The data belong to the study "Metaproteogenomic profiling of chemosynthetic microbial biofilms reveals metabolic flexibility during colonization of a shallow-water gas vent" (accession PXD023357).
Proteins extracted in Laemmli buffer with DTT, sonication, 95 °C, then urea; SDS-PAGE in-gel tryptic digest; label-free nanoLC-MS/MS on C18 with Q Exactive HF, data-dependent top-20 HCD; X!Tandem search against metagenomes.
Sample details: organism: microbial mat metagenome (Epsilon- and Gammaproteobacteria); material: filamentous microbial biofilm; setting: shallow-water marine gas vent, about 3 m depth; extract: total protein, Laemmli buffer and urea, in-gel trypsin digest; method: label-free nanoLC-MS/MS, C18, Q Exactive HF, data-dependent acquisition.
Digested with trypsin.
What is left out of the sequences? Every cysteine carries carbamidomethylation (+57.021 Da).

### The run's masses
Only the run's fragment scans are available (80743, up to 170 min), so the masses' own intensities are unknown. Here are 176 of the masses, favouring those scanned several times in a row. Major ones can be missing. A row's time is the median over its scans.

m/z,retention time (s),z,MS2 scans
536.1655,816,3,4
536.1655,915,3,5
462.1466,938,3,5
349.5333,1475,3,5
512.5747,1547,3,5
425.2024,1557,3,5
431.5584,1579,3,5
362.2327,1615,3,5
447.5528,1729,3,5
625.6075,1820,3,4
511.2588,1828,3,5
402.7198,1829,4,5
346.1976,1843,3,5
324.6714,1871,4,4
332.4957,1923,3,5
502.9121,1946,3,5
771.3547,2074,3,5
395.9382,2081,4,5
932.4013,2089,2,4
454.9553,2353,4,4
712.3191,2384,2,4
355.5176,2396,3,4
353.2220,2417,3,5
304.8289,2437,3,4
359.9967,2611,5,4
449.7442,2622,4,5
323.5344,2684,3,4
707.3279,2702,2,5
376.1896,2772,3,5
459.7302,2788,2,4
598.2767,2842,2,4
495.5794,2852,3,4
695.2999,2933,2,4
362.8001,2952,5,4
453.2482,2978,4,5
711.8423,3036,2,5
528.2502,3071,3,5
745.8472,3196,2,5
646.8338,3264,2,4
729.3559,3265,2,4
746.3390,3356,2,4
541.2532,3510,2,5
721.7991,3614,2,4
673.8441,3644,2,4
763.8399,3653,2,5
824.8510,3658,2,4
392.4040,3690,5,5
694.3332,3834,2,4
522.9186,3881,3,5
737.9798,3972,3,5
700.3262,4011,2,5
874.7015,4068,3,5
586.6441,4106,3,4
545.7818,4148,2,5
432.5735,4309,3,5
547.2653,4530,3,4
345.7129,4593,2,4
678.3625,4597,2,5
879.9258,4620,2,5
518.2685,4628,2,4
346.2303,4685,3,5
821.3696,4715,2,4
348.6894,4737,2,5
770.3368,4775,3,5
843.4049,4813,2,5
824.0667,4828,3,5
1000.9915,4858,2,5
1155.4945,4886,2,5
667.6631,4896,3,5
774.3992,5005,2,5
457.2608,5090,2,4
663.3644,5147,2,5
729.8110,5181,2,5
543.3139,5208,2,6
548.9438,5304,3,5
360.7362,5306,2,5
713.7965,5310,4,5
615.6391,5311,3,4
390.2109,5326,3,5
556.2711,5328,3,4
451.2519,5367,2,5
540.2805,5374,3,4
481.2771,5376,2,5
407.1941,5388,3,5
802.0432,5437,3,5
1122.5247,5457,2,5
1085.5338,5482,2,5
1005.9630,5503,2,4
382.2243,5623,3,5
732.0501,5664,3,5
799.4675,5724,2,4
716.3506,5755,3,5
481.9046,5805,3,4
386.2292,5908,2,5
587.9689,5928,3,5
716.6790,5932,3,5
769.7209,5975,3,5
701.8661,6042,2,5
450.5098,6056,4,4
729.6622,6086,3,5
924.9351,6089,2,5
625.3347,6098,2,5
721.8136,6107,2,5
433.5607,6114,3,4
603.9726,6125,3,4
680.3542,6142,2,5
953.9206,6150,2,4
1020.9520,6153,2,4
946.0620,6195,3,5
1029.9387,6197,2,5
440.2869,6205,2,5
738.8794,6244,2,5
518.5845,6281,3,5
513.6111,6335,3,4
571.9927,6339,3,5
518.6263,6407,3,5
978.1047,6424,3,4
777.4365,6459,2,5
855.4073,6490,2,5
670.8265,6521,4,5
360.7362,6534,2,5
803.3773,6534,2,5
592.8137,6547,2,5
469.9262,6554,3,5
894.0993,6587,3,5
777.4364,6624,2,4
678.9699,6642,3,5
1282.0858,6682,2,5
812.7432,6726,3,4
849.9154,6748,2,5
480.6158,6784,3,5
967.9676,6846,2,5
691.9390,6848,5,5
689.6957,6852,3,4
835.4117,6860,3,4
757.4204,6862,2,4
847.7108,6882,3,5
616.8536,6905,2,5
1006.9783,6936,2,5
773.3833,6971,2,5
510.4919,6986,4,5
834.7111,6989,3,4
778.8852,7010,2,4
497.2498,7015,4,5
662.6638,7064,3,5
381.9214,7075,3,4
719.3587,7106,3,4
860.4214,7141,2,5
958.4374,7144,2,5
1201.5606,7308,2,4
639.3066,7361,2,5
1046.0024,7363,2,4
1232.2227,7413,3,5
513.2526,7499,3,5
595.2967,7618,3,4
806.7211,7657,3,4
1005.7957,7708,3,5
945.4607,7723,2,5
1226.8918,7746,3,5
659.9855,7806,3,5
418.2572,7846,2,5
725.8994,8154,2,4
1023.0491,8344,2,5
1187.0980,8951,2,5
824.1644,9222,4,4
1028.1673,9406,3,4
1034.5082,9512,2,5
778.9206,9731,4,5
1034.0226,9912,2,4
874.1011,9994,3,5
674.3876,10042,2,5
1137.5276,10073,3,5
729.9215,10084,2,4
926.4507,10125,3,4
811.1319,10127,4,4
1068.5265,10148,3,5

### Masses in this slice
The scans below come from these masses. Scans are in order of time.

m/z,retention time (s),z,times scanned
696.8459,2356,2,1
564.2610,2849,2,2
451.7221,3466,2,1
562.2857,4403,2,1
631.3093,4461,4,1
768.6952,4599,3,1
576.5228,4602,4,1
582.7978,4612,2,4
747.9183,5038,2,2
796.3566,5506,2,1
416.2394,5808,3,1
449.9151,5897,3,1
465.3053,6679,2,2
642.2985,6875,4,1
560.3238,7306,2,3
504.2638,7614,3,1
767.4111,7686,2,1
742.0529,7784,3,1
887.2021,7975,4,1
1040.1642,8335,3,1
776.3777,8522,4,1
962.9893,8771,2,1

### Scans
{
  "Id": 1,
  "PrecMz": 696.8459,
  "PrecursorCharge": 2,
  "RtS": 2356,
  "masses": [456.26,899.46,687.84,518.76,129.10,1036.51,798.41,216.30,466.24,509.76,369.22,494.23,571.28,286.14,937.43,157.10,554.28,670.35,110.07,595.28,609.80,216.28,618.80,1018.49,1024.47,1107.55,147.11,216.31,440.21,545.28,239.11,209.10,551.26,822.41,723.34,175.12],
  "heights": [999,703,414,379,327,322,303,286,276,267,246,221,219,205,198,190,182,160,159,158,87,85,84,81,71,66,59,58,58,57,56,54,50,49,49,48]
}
Fragment matches:
175.12  y1 +R
369.22  y3 +PP
456.26  y4 +S
571.28  y5 +D
670.35  y6 +V
798.41  y7 +Q
899.46  y8 +T
1036.51  y9 +H
518.76  y9++
1107.55  y10 +A
554.28  y10++
618.80  y11++ +E
157.10  b2 +GV
286.14  b3 +E
494.23  b5 +AH
595.28  b6 +T
723.34  b7 +Q
822.41  b8 +V
937.43  b9 +D
1024.47  b10 +S
609.80  b12++ +PP
509.76  y9-H2O++
545.28  y10-H2O++
129.10  a2
466.24  a5
687.84  precursor-H2O++
209.10  int AH
239.11  int HT
110.07  imm(H)
Best match: GVEAHTQVDSPPR (0.99)

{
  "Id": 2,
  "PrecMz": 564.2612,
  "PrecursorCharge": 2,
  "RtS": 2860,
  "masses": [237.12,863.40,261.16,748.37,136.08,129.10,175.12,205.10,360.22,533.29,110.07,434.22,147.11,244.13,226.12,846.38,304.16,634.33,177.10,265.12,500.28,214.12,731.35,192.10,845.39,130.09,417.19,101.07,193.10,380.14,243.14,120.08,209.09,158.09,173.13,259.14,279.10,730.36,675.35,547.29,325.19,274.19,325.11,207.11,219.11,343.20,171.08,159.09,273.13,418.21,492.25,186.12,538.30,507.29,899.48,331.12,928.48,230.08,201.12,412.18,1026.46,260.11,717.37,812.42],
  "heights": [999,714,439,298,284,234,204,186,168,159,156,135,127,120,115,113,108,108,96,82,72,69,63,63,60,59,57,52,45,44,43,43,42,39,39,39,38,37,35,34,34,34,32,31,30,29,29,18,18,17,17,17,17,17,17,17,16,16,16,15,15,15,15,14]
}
Fragment matches:
175.12  y1 +R
274.19  y2 +V
434.22  y3 +C
533.29  y4 +V
634.33  y5 +T
748.37  y6 +N
863.40  y7 +D
1026.46  y8 +Y
265.12  b2 +TY
380.14  b3 +D
158.09  y1-NH3
417.19  y3-NH3
730.36  y6-H2O
731.35  y6-NH3
845.39  y7-H2O
846.38  y7-NH3
237.12  a2
173.13  int TV-CO
201.12  int TV
230.08  int DN
260.11  int VC
279.10  int YD
331.12  int DNT
136.08  imm(Y)
Best match: TYDNTVCVR (0.99)

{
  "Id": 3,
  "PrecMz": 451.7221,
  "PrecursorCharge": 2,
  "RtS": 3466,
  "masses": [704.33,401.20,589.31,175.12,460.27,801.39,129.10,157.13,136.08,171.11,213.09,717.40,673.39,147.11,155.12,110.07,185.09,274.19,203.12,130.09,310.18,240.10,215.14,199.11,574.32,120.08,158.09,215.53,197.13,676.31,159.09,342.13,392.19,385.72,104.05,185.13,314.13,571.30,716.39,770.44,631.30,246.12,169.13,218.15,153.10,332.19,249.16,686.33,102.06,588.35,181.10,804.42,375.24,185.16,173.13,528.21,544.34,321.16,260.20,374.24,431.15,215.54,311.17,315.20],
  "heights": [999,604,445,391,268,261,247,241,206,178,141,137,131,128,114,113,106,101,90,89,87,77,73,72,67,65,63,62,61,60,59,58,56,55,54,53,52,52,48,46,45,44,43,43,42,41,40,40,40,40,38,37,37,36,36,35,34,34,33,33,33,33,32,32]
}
Fragment matches:
175.12  y1 +R
274.19  y2 +V
460.27  y3 +W
589.31  y4 +E
704.33  y5 +D
801.39  y6 +P
401.20  y6++
199.11  b2 +TP
314.13  b3 +D
158.09  y1-NH3
571.30  y4-H2O
686.33  y5-H2O
392.19  y6-H2O++
181.10  b2-H2O
171.11  a2
185.09  int PD-CO
213.09  int PD
342.13  int PDE
431.15  int DEW
528.21  int PDEW
102.06  imm(E)
159.09  imm(W)
Best match: TPDEWVR (0.99)

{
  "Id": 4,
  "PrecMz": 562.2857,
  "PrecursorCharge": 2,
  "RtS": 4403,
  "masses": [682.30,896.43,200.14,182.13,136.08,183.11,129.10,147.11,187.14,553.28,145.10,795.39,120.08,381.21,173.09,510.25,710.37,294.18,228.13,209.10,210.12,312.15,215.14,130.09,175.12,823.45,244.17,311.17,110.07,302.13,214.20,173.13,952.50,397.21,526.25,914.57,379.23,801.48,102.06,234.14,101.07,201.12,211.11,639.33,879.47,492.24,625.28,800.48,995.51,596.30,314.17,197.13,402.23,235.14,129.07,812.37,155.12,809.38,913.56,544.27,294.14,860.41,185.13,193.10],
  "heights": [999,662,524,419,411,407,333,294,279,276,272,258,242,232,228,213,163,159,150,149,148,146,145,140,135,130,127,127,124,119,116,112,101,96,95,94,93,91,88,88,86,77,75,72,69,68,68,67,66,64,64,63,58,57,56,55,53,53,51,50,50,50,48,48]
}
Fragment matches:
147.11  y1 +K
294.18  y2 +F
381.21  y3 +S
510.25  y4 +E
625.28  y5 +D
682.30  y6 +G
795.39  y7 +I
896.43  y8 +T
995.51  y9 +V
228.13  b2 +QV
129.10  y1-H2O
130.09  y1-NH3
492.24  y4-H2O
210.12  b2-H2O
211.11  b2-NH3
311.17  b3-H2O
312.15  b3-NH3
596.30  b6-H2O
812.37  b8-H2O
101.07  a1
200.14  a2
553.28  precursor-H2O++
173.13  int VT-CO
183.11  int VT-H2O
187.14  int TI-CO
197.13  int TI-H2O
201.12  int VT
215.14  int TI
102.06  imm(E)
120.08  imm(F)
Best match: QVTIGDESFK (0.99)

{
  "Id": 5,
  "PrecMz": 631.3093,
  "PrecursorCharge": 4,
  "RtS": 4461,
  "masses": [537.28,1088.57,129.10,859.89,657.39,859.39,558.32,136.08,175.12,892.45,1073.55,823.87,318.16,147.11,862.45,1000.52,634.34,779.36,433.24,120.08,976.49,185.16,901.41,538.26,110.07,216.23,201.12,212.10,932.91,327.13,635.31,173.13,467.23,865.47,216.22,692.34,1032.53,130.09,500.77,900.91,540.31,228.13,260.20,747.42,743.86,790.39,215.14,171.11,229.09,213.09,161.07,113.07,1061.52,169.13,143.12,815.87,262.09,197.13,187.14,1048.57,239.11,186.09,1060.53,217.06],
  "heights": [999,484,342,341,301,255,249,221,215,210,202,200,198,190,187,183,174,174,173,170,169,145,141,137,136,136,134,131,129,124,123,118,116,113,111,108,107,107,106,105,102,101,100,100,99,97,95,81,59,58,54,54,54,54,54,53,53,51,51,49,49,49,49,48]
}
Fragment matches:
175.12  y1 +R
467.23  y3 +YE
538.26  y4 +A
635.31  y5 +P
318.16  y5++
692.34  y6 +G
779.36  y7 +S
892.45  y8 +L
1088.57  y10 +PV
743.86  y13++ +CTH
823.87  y14++ +C
859.39  y15++ +A
932.91  y16++ +M(ox)
558.32  b6
657.39  b7 +V
900.91  y16-CH4SO++
540.31  b6-H2O
110.07  imm(H)
136.08  imm(Y)
859.89  y15++ isotope
901.41  y16-CH4SO++ isotope
Best match: KLGATSVM(ox)ACCTHPVLSGPAYER picked at isotope +1 (0.99)

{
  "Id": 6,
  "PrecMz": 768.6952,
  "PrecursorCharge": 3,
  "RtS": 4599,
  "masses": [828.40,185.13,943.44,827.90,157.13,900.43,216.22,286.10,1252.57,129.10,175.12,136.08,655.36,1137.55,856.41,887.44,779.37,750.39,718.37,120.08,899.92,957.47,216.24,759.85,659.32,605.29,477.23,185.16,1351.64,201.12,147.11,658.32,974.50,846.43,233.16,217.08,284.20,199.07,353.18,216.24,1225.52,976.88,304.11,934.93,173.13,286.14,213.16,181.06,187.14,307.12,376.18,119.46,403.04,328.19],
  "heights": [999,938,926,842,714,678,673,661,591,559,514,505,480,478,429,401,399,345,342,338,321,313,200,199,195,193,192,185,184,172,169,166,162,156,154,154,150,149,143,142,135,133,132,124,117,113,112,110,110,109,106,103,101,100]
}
Fragment matches:
175.12  y1 +R
750.39  y7
887.44  y8 +H
779.37  y13++
827.90  y14++ +P
856.41  y15++ +G
899.92  y16++ +S
943.44  y17++ +S
217.08  b2 +ES
304.11  b3 +S
934.93  y17-NH3++
199.07  b2-H2O
286.10  b3-H2O
136.08  imm(Y)
828.40  y14++ isotope
900.43  y16++ isotope
Best match: ESSISSGPPYCHLHAGGNLYR picked at isotope +2 (0.99)

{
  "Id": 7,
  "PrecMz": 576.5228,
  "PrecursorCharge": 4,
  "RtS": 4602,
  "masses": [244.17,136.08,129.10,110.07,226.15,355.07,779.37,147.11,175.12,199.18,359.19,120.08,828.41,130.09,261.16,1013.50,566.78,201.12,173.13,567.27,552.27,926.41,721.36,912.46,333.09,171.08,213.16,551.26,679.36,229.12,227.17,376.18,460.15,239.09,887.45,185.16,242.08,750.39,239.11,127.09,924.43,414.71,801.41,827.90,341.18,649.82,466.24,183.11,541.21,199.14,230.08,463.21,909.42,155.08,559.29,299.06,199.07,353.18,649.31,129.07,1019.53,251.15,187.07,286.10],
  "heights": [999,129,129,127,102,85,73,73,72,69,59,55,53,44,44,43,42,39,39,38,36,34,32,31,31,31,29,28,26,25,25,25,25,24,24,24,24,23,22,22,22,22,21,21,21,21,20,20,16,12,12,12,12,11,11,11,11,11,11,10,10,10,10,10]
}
Fragment matches:
175.12  y1 +R
679.36  y6
750.39  y7 +A
887.45  y8 +H
649.31  y11++ +CHL
779.37  y13++ +PY
827.90  y14++ +P
552.27  y14+++
926.41  b18++
199.07  b2-H2O
286.10  b3-H2O
110.07  imm(H)
136.08  imm(Y)
649.82  y11++ isotope
Best match: ESSISSGPPYCHLHAGGNLYR picked at isotope +1 (0.90)

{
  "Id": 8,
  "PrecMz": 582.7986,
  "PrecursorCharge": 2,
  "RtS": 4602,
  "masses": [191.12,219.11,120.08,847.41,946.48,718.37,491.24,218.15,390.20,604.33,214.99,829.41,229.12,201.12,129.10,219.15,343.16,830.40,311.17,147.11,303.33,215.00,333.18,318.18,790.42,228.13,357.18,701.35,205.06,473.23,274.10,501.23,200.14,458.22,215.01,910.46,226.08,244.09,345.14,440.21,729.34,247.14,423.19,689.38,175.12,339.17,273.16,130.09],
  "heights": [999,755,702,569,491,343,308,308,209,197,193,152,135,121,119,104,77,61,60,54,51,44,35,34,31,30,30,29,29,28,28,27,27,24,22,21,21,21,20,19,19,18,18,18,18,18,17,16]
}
Fragment matches:
147.11  y1 +K
218.15  y2 +A
333.18  y3 +D
390.20  y4 +G
491.24  y5 +T
604.33  y6 +L
718.37  y7 +N
847.41  y8 +E
946.48  y9 +V
219.11  b2 +AF
318.18  b3 +V
129.10  y1-H2O
130.09  y1-NH3
200.14  y2-H2O
201.12  y2-NH3
473.23  y5-H2O
701.35  y7-NH3
829.41  y8-H2O
191.12  a2
219.15  int FV-CO
226.08  int EN-H2O
228.13  int NL
229.12  int VE
244.09  int EN
247.14  int FV
274.10  int TGD
339.17  int ENL-H2O
343.16  int VEN
345.14  int TGDA
357.18  int ENL
458.22  int ENLT
120.08  imm(F)
Best match: AFVENLTGDAK (0.99)

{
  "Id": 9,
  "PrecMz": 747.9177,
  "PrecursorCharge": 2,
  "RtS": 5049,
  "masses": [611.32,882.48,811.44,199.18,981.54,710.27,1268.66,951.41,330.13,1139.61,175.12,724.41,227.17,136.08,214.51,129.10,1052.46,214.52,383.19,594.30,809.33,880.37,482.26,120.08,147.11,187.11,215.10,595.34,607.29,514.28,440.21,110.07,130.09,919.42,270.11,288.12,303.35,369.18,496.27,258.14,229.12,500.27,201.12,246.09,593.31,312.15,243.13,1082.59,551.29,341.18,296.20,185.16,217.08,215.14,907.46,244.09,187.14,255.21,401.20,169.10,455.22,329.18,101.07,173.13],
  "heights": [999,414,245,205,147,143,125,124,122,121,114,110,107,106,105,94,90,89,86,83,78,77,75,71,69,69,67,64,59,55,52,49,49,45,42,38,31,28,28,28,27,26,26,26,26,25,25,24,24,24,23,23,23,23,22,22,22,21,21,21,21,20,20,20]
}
Fragment matches:
175.12  y1 +R
611.32  y6
1082.59  y11
1139.61  y12 +G
1268.66  y13 +E
227.17  b2 +LI
514.28  b5 +EGT
981.54  b10
594.30  y6-NH3
496.27  b5-H2O
199.18  a2
258.14  int ASV
270.11  int EGT-H2O
288.12  int EGT
401.20  int IEGT
101.07  imm(Q)
Best match: LIEGTIASVPPQGGR (0.99)

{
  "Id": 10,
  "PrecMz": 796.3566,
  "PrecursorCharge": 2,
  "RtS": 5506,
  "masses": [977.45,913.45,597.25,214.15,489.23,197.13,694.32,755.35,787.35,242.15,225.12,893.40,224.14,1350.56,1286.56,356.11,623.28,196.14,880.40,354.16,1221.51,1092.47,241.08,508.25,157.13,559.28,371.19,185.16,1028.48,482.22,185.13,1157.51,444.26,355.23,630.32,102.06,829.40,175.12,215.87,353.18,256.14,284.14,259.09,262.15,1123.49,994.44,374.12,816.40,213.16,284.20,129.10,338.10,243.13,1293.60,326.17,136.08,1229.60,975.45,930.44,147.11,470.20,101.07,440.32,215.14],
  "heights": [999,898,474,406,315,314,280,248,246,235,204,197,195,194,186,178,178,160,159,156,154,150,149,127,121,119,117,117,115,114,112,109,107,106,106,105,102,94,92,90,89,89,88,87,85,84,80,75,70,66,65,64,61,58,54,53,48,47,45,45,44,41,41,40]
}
Fragment matches:
175.12  y1 +R
694.32  y6
880.40  y7 +W
977.45  y8 +P
489.23  y8++
1092.47  y9 +D
1221.51  y10 +E
1350.56  y11 +Q(deam)
242.15  b2 +QL
371.19  b3 +Q(deam)
630.32  y6-CH4SO
816.40  y7-CH4SO
913.45  y8-CH4SO
1028.48  y9-CH4SO
1157.51  y10-CH4SO
1286.56  y11-CH4SO
224.14  b2-H2O
225.12  b2-NH3
353.18  b3-H2O
354.16  b3-NH3
482.22  b4-H2O
597.25  b5-H2O
101.07  a1
214.15  a2
787.35  precursor-H2O++
215.14  int LQ(deam)-CO
241.08  int Q(deam)E-H2O
243.13  int LQ(deam)
256.14  int PW-CO
259.09  int Q(deam)E
284.14  int PW
356.11  int Q(deam)ED-H2O
374.12  int Q(deam)ED
102.06  imm(E)
Best match: QLQ(deam)EDPWSDM(ox)VAR (0.98)

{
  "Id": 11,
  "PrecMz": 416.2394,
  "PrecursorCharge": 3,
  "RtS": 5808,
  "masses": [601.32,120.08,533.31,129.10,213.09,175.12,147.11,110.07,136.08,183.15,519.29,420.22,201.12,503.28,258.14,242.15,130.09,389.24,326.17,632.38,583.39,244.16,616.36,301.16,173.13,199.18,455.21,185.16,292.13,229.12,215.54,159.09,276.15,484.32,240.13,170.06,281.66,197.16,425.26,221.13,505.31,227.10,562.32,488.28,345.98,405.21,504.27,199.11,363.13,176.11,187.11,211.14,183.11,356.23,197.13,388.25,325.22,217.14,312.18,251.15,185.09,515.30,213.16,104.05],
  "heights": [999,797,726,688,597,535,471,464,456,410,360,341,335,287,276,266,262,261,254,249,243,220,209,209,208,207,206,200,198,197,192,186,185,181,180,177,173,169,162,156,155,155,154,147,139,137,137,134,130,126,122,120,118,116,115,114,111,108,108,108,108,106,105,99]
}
Fragment matches:
147.11  y1 +K
276.15  y2 +E
389.24  y3 +I
504.27  y4 +D
601.32  y5 +P
301.16  y5++
420.22  b3 +KYQ
533.31  b4 +L
129.10  y1-H2O
130.09  y1-NH3
258.14  y2-H2O
515.30  b4-H2O
505.31  a4
326.17  int LPD
405.21  int YQL
455.21  int PDIE
136.08  imm(Y)
Best match: KYQLLPDIEK (0.99)

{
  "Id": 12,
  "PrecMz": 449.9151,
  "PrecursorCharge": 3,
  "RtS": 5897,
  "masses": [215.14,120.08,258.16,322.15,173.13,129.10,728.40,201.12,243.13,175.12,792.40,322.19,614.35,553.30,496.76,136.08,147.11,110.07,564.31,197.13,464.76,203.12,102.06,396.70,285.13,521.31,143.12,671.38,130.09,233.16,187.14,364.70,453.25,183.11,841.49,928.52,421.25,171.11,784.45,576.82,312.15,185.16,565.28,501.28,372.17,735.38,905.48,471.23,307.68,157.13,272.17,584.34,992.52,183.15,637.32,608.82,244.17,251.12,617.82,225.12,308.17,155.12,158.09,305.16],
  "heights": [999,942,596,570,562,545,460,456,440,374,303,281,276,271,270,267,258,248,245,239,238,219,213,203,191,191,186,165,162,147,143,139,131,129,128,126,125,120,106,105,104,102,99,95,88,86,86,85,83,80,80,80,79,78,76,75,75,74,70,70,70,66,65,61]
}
Fragment matches:
175.12  y1 +R
322.15  y2 +M(ox)
565.28  y4 +KD
735.38  y6 +GI
792.40  y7 +G
396.70  y7++
905.48  y8 +L
992.52  y9 +S
496.76  y9++
553.30  y10++ +L
617.82  y11++ +E
243.13  b2 +LE
158.09  y1-NH3
258.16  y2-CH4SO
501.28  y4-CH4SO
671.38  y6-CH4SO
728.40  y7-CH4SO
364.70  y7-CH4SO++
841.49  y8-CH4SO
928.52  y9-CH4SO
464.76  y9-CH4SO++
521.31  y10-CH4SO++
608.82  y11-H2O++
225.12  b2-H2O
215.14  a2
102.06  imm(E)
Best match: LELSLGGIKDM(ox)R (0.99)

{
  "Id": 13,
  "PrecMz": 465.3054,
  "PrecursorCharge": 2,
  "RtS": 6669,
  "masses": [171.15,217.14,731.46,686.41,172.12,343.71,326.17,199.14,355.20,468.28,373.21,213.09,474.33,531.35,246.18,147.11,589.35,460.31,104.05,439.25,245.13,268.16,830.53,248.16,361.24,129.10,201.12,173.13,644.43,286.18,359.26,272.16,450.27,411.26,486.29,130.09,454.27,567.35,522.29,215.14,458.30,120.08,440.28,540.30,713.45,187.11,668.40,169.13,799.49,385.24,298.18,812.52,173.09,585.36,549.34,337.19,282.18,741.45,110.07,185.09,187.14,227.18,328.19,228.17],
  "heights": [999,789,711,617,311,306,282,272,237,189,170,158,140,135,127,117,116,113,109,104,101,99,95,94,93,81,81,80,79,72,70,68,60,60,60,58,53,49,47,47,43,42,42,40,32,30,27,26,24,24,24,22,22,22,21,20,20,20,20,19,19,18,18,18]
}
Fragment matches:
147.11  y1 +K
246.18  y2 +V
359.26  y3 +I
460.31  y4 +T
531.35  y5 +A
644.43  y6 +L
731.46  y7 +S
830.53  y8 +V
199.14  b2 +VV
286.18  b3 +S
129.10  y1-H2O
130.09  y1-NH3
228.17  y2-H2O
713.45  y7-H2O
812.52  y8-H2O
268.16  b3-H2O
171.15  a2
272.16  int SLA
373.21  int SLAT
385.24  int ATIV
Best match: VVSLATIVK (0.99)

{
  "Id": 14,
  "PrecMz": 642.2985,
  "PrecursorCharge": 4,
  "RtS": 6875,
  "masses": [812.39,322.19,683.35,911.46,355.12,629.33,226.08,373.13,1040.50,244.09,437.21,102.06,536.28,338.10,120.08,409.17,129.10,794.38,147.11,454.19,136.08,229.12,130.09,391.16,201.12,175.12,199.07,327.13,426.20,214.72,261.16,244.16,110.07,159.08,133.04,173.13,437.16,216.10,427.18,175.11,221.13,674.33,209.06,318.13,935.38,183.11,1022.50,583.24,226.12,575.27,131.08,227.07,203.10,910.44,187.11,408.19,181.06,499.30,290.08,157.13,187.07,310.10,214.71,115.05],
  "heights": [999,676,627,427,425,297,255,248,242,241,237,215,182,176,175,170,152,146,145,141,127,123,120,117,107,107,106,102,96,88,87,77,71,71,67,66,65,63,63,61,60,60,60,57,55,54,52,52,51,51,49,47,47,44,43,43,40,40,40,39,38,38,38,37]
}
Fragment matches:
147.11  y1 +K
629.33  y6
203.10  b2 +TT
318.13  b3 +D
575.27  b6 +VTG
935.38  b9 +ACE
129.10  y1-H2O
130.09  y1-NH3
175.11  a2
102.06  imm(E)
133.04  imm(C(cam))
Best match: TTDVTGACELPEGIEMVMPGDNVK picked at isotope +3 (0.55) or TTDVTGACELPEGVEM(ox)VMPGDNVK picked at isotope +1 (0.10) or anything else (0.35)
More than one peptide fits the precursor and some of the fragments.

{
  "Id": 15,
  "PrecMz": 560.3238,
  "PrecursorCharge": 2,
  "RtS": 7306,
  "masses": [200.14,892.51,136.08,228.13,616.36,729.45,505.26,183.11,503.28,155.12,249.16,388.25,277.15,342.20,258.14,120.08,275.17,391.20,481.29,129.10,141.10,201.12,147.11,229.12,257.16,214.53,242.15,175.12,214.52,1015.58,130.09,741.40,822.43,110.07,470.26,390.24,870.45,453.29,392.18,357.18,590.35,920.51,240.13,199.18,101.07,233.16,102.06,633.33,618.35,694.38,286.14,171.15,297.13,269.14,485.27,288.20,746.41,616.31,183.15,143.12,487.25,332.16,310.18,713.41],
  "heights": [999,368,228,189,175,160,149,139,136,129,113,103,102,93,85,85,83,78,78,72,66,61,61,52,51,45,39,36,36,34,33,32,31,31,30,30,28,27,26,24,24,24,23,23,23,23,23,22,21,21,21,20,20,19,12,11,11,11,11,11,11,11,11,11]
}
Fragment matches:
147.11  y1 +K
275.17  y2 +Q
388.25  y3 +L
503.28  y4 +D
616.36  y5 +I
729.45  y6 +I
892.51  y7 +Y
228.13  b2 +NI
391.20  b3 +Y
129.10  y1-H2O
130.09  y1-NH3
257.16  y2-H2O
258.14  y2-NH3
485.27  y4-H2O
487.25  b4-NH3
200.14  a2
201.12  int ID-CO
229.12  int ID
242.15  int LQ
249.16  int IY-CO
277.15  int IY
342.20  int IID
357.18  int DLQ
390.24  int IYI
470.26  int IDLQ
505.26  int YIID
101.07  imm(Q)
136.08  imm(Y)
Best match: NIYIIDLQK (0.98)

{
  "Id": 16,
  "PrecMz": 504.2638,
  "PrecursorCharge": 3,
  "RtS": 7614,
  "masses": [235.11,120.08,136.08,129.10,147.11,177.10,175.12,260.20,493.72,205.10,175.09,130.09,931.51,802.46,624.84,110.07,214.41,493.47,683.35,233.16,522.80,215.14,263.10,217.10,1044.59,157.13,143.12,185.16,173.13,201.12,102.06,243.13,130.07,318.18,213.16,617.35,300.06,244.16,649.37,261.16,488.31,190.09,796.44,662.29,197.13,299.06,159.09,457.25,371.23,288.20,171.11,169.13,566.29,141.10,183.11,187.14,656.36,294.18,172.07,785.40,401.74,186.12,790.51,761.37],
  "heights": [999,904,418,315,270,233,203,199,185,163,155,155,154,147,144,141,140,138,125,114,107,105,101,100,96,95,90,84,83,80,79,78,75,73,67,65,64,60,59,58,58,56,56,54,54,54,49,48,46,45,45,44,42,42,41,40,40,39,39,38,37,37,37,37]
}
Fragment matches:
147.11  y1 +K
260.20  y2 +L
488.31  y4 +VE
617.35  y5 +E
802.46  y7 +GK
401.74  y7++
931.51  y8 +E
1044.59  y9 +L
522.80  y9++
624.84  y11++ +GF
263.10  b2 +DF
129.10  y1-H2O
130.09  y1-NH3
371.23  y3-H2O
457.25  y8-H2O++
235.11  a2
177.10  int FG-CO
186.12  int GK
205.10  int FG
215.14  int LE-CO
233.16  int FL-CO
243.13  int LE
261.16  int FL
318.18  int GFL
102.06  imm(E)
120.08  imm(F)
Best match: DFGFLEGKEVELK (0.99)

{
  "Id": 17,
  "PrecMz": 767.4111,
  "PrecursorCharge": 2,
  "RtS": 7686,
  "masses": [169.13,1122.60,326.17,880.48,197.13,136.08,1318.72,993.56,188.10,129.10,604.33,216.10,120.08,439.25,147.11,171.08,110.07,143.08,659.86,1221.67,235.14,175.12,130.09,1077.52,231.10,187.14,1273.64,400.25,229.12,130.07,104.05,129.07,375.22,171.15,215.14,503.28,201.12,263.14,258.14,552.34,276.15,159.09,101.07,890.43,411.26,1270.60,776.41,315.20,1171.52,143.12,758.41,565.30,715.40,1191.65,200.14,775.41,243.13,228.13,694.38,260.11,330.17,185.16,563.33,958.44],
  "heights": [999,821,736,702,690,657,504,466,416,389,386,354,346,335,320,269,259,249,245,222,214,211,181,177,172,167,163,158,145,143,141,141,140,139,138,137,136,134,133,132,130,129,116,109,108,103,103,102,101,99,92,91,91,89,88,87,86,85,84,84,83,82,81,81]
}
Fragment matches:
147.11  y1 +K
276.15  y2 +E
375.22  y3 +V
503.28  y4 +Q
604.33  y5 +T
880.48  y7 +LY
993.56  y8 +I
1122.60  y9 +E
1221.67  y10 +V
1318.72  y11 +P
659.86  y11++
216.10  b2 +NT
129.10  y1-H2O
130.09  y1-NH3
258.14  y2-H2O
188.10  a2
758.41  precursor-H2O++
326.17  int PVE
439.25  int PVEI
552.34  int PVEIL
715.40  int PVEILY
101.07  imm(Q)
136.08  imm(Y)
Best match: NTPVEILYTQVEK (0.99)

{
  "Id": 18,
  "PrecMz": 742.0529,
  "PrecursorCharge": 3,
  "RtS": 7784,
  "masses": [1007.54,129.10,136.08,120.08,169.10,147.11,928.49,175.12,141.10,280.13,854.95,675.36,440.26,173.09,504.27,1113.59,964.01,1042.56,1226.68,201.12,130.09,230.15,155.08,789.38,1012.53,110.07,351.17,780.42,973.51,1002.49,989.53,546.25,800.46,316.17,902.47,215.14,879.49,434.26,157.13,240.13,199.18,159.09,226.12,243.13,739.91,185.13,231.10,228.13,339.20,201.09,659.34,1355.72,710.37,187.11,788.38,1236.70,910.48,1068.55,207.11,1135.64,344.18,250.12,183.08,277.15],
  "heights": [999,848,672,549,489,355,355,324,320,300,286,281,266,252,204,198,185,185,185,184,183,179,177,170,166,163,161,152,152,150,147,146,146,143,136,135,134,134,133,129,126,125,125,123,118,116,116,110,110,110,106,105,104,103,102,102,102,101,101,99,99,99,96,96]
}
Fragment matches: none
Best match: not identified

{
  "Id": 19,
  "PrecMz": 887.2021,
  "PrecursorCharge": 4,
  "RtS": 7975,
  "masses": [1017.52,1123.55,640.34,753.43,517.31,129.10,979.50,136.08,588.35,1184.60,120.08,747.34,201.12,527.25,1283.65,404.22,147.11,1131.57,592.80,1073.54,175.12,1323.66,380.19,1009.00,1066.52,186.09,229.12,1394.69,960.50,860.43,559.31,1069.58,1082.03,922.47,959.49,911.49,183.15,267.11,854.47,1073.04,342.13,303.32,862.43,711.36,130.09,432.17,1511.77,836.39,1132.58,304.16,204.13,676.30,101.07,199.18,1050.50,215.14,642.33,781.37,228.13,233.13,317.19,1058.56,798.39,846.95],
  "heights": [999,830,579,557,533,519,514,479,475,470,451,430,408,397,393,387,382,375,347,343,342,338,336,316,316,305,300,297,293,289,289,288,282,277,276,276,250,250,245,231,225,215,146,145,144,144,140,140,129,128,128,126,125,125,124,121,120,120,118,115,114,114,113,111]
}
Fragment matches:
175.12  y1 +R
317.19  y3 +AA
404.22  y4 +S
517.31  y5 +I
588.35  y6 +A
922.47  y9 +GNY
979.50  y10 +G
1066.52  y11 +S
1123.55  y12 +G
1323.66  y14 +SI
1394.69  y15 +A
846.95  y18++ +GKI
1017.52  y21++ +PED
1082.03  y22++ +E
1131.57  y23++ +V
267.11  b2 +EH
380.19  b3 +I
640.34  b5 +FI
753.43  b6 +L
854.47  b7 +T
911.49  b8 +G
1069.58  b10 +TG
1184.60  b11 +D
592.80  b11++
1283.65  b12 +V
642.33  b12++
1511.77  b14 +VE
1009.00  y21-NH3++
1073.04  y22-H2O++
1073.54  y22-NH3++
860.43  b16-H2O++
201.12  int SI
215.14  int LT
229.12  int VE
342.13  int PED
527.25  int PEDGK
120.08  imm(F)
136.08  imm(Y)
Best match: EHIFILTGTGDVVEPEDGKIASIGSGGNYAISAAR picked at isotope +1 (0.90) or HEIFILTGTGDVVEPEDGKIASIGSGGNYAISAAR picked at isotope +1 (0.05)
These differ by one swap of neighbours.

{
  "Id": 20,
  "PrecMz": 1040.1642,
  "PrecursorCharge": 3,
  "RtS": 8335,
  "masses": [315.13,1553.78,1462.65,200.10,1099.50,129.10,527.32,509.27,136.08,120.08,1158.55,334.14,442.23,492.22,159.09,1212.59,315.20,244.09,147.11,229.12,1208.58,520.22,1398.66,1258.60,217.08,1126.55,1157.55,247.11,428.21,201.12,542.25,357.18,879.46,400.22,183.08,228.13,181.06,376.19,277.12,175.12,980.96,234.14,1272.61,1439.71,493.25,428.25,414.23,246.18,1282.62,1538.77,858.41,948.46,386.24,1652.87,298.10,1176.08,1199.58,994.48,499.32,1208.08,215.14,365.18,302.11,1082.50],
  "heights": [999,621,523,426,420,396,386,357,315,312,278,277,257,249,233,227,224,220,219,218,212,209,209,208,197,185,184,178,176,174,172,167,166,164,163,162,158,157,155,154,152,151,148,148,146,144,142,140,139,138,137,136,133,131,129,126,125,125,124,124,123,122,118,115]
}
Fragment matches:
147.11  y1 +K
365.18  y3 +AM(ox)
493.25  y4 +Q
858.41  y7 +HLD
1082.50  y9 +SH
1282.62  y11 +SL
1158.55  y20++
1208.08  y21++ +V
1272.61  y22++ +E
200.10  b2 +AQ
315.13  b3 +D
428.21  b4 +L
129.10  y1-H2O
277.12  y2-NH3
1126.55  y20-CH4SO++
1176.08  y21-CH4SO++
183.08  b2-NH3
298.10  b3-NH3
400.22  a4
357.18  int QDL
376.19  int DLF
120.08  imm(F)
136.08  imm(Y)
1208.58  y21++ isotope
Best match: AQDLFEVENLYSLENASLSHHLDQAM(ox)K (0.99)

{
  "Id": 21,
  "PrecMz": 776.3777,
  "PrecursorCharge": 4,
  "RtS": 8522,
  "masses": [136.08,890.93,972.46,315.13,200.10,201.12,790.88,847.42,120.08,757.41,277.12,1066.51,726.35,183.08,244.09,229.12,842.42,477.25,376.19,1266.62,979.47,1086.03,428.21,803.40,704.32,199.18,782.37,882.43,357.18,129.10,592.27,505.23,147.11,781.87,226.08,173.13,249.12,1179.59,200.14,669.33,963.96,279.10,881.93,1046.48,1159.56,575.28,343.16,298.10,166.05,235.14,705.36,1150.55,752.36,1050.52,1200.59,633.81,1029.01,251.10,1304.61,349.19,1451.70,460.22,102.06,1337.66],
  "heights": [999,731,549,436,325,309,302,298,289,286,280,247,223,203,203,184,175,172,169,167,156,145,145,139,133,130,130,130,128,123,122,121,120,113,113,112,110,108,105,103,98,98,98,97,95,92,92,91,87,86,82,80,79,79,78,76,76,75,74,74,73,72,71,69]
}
Relative to scan 20, this peptide measures about 15.99 Da lighter. The peaks in common include scan 20's b2, b3, b4 and y1. Moved by the same mass: that scan's y3 to 349.19, y4 to 477.25, y7 to 842.42, y9 to 1066.51, y11 to 1266.62.
Fragment matches:
147.11  y1 +K
349.19  y3 +AM
477.25  y4 +Q
592.27  y5 +D
705.36  y6 +L
842.42  y7 +H
979.47  y8 +H
1066.51  y9 +S
1179.59  y10 +L
1266.62  y11 +S
633.81  y11++
1337.66  y12 +A
669.33  y12++
1451.70  y13 +N
726.35  y13++
790.88  y14++ +E
847.42  y15++ +L
890.93  y16++ +S
972.46  y17++ +Y
1029.01  y18++ +L
1086.03  y19++ +N
1150.55  y20++ +E
200.10  b2 +AQ
315.13  b3 +D
428.21  b4 +L
575.28  b5 +F
704.32  b6 +E
803.40  b7 +V
1046.48  b9 +EN
1159.56  b10 +L
129.10  y1-H2O
460.22  y4-NH3
781.87  y14-H2O++
782.37  y14-NH3++
881.93  y16-H2O++
963.96  y17-NH3++
183.08  b2-NH3
298.10  b3-NH3
1304.61  b11-H2O
173.13  int SL-CO
201.12  int SL
229.12  int DL
244.09  int QD
249.12  int FE-CO
251.10  int YS
277.12  int FE
343.16  int VEN
357.18  int QDL
376.19  int DLF
505.23  int DLFE
102.06  imm(E)
120.08  imm(F)
136.08  imm(Y)
882.43  y16-H2O++ isotope
Best match: AQDLFEVENLYSLENASLSHHLDQAMK (0.99)

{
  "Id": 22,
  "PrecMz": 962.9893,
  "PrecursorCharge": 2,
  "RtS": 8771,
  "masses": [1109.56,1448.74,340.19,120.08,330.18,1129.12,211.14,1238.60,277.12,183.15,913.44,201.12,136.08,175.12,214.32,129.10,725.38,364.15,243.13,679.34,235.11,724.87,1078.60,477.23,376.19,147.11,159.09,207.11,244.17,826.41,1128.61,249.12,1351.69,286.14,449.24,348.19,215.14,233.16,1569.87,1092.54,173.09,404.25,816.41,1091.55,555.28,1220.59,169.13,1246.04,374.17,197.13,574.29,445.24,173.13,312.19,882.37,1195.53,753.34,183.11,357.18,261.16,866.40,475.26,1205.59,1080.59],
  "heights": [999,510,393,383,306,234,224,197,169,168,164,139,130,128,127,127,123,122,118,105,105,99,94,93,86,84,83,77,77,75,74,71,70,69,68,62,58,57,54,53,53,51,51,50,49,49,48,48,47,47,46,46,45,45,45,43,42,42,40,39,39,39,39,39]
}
Fragment matches:
147.11  y1 +K
244.17  y2 +P
445.24  y4 +NS
679.34  y6 +SF
826.41  y7 +F
913.44  y8 +S
1109.56  y10 +PV
555.28  y10++
1238.60  y11 +E
1351.69  y12 +L
1448.74  y13 +P
724.87  y13++
201.12  b2 +LS
348.19  b3 +F
477.23  b4 +E
574.29  b5 +P
816.41  b7 +LE
129.10  y1-H2O
1091.55  y10-H2O
1092.54  y10-NH3
1220.59  y11-H2O
183.11  b2-H2O
330.18  b3-H2O
173.13  a2
449.24  a4
169.13  int PV-CO
183.15  int PL-CO
197.13  int PV
207.11  int SF-CO
211.14  int PL
215.14  int LE-CO
235.11  int SF
243.13  int LE
249.12  int FE-CO
277.12  int FE
340.19  int EPL
364.15  int SFE
374.17  int FEP
120.08  imm(F)
725.38  y13++ isotope
Best match: LSFEPLEPVSFSFNSPK (0.99)

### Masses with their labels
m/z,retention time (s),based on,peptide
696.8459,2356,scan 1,GVEAHTQVDSPPR
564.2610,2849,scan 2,TYDNTVCVR
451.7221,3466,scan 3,TPDEWVR
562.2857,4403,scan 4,QVTIGDESFK
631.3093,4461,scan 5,KLGATSVM(ox)ACCTHPVLSGPAYER picked at isotope +1
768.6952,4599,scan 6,ESSISSGPPYCHLHAGGNLYR picked at isotope +2
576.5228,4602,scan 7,ESSISSGPPYCHLHAGGNLYR picked at isotope +1
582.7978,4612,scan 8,AFVENLTGDAK
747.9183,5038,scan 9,LIEGTIASVPPQGGR
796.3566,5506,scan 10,QLQ(deam)EDPWSDM(ox)VAR
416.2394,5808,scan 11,KYQLLPDIEK
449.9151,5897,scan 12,LELSLGGIKDM(ox)R
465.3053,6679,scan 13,VVSLATIVK
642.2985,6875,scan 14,TTDVTGACELPEGIEMVMPGDNVK picked at isotope +3 (uncertain)
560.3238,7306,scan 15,NIYIIDLQK
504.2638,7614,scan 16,DFGFLEGKEVELK
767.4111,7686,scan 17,NTPVEILYTQVEK
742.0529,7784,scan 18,unknown
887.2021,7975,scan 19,EHIFILTGTGDVVEPEDGKIASIGSGGNYAISAAR picked at isotope +1
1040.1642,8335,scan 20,AQDLFEVENLYSLENASLSHHLDQAM(ox)K
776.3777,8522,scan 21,AQDLFEVENLYSLENASLSHHLDQAMK
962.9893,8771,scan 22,LSFEPLEPVSFSFNSPK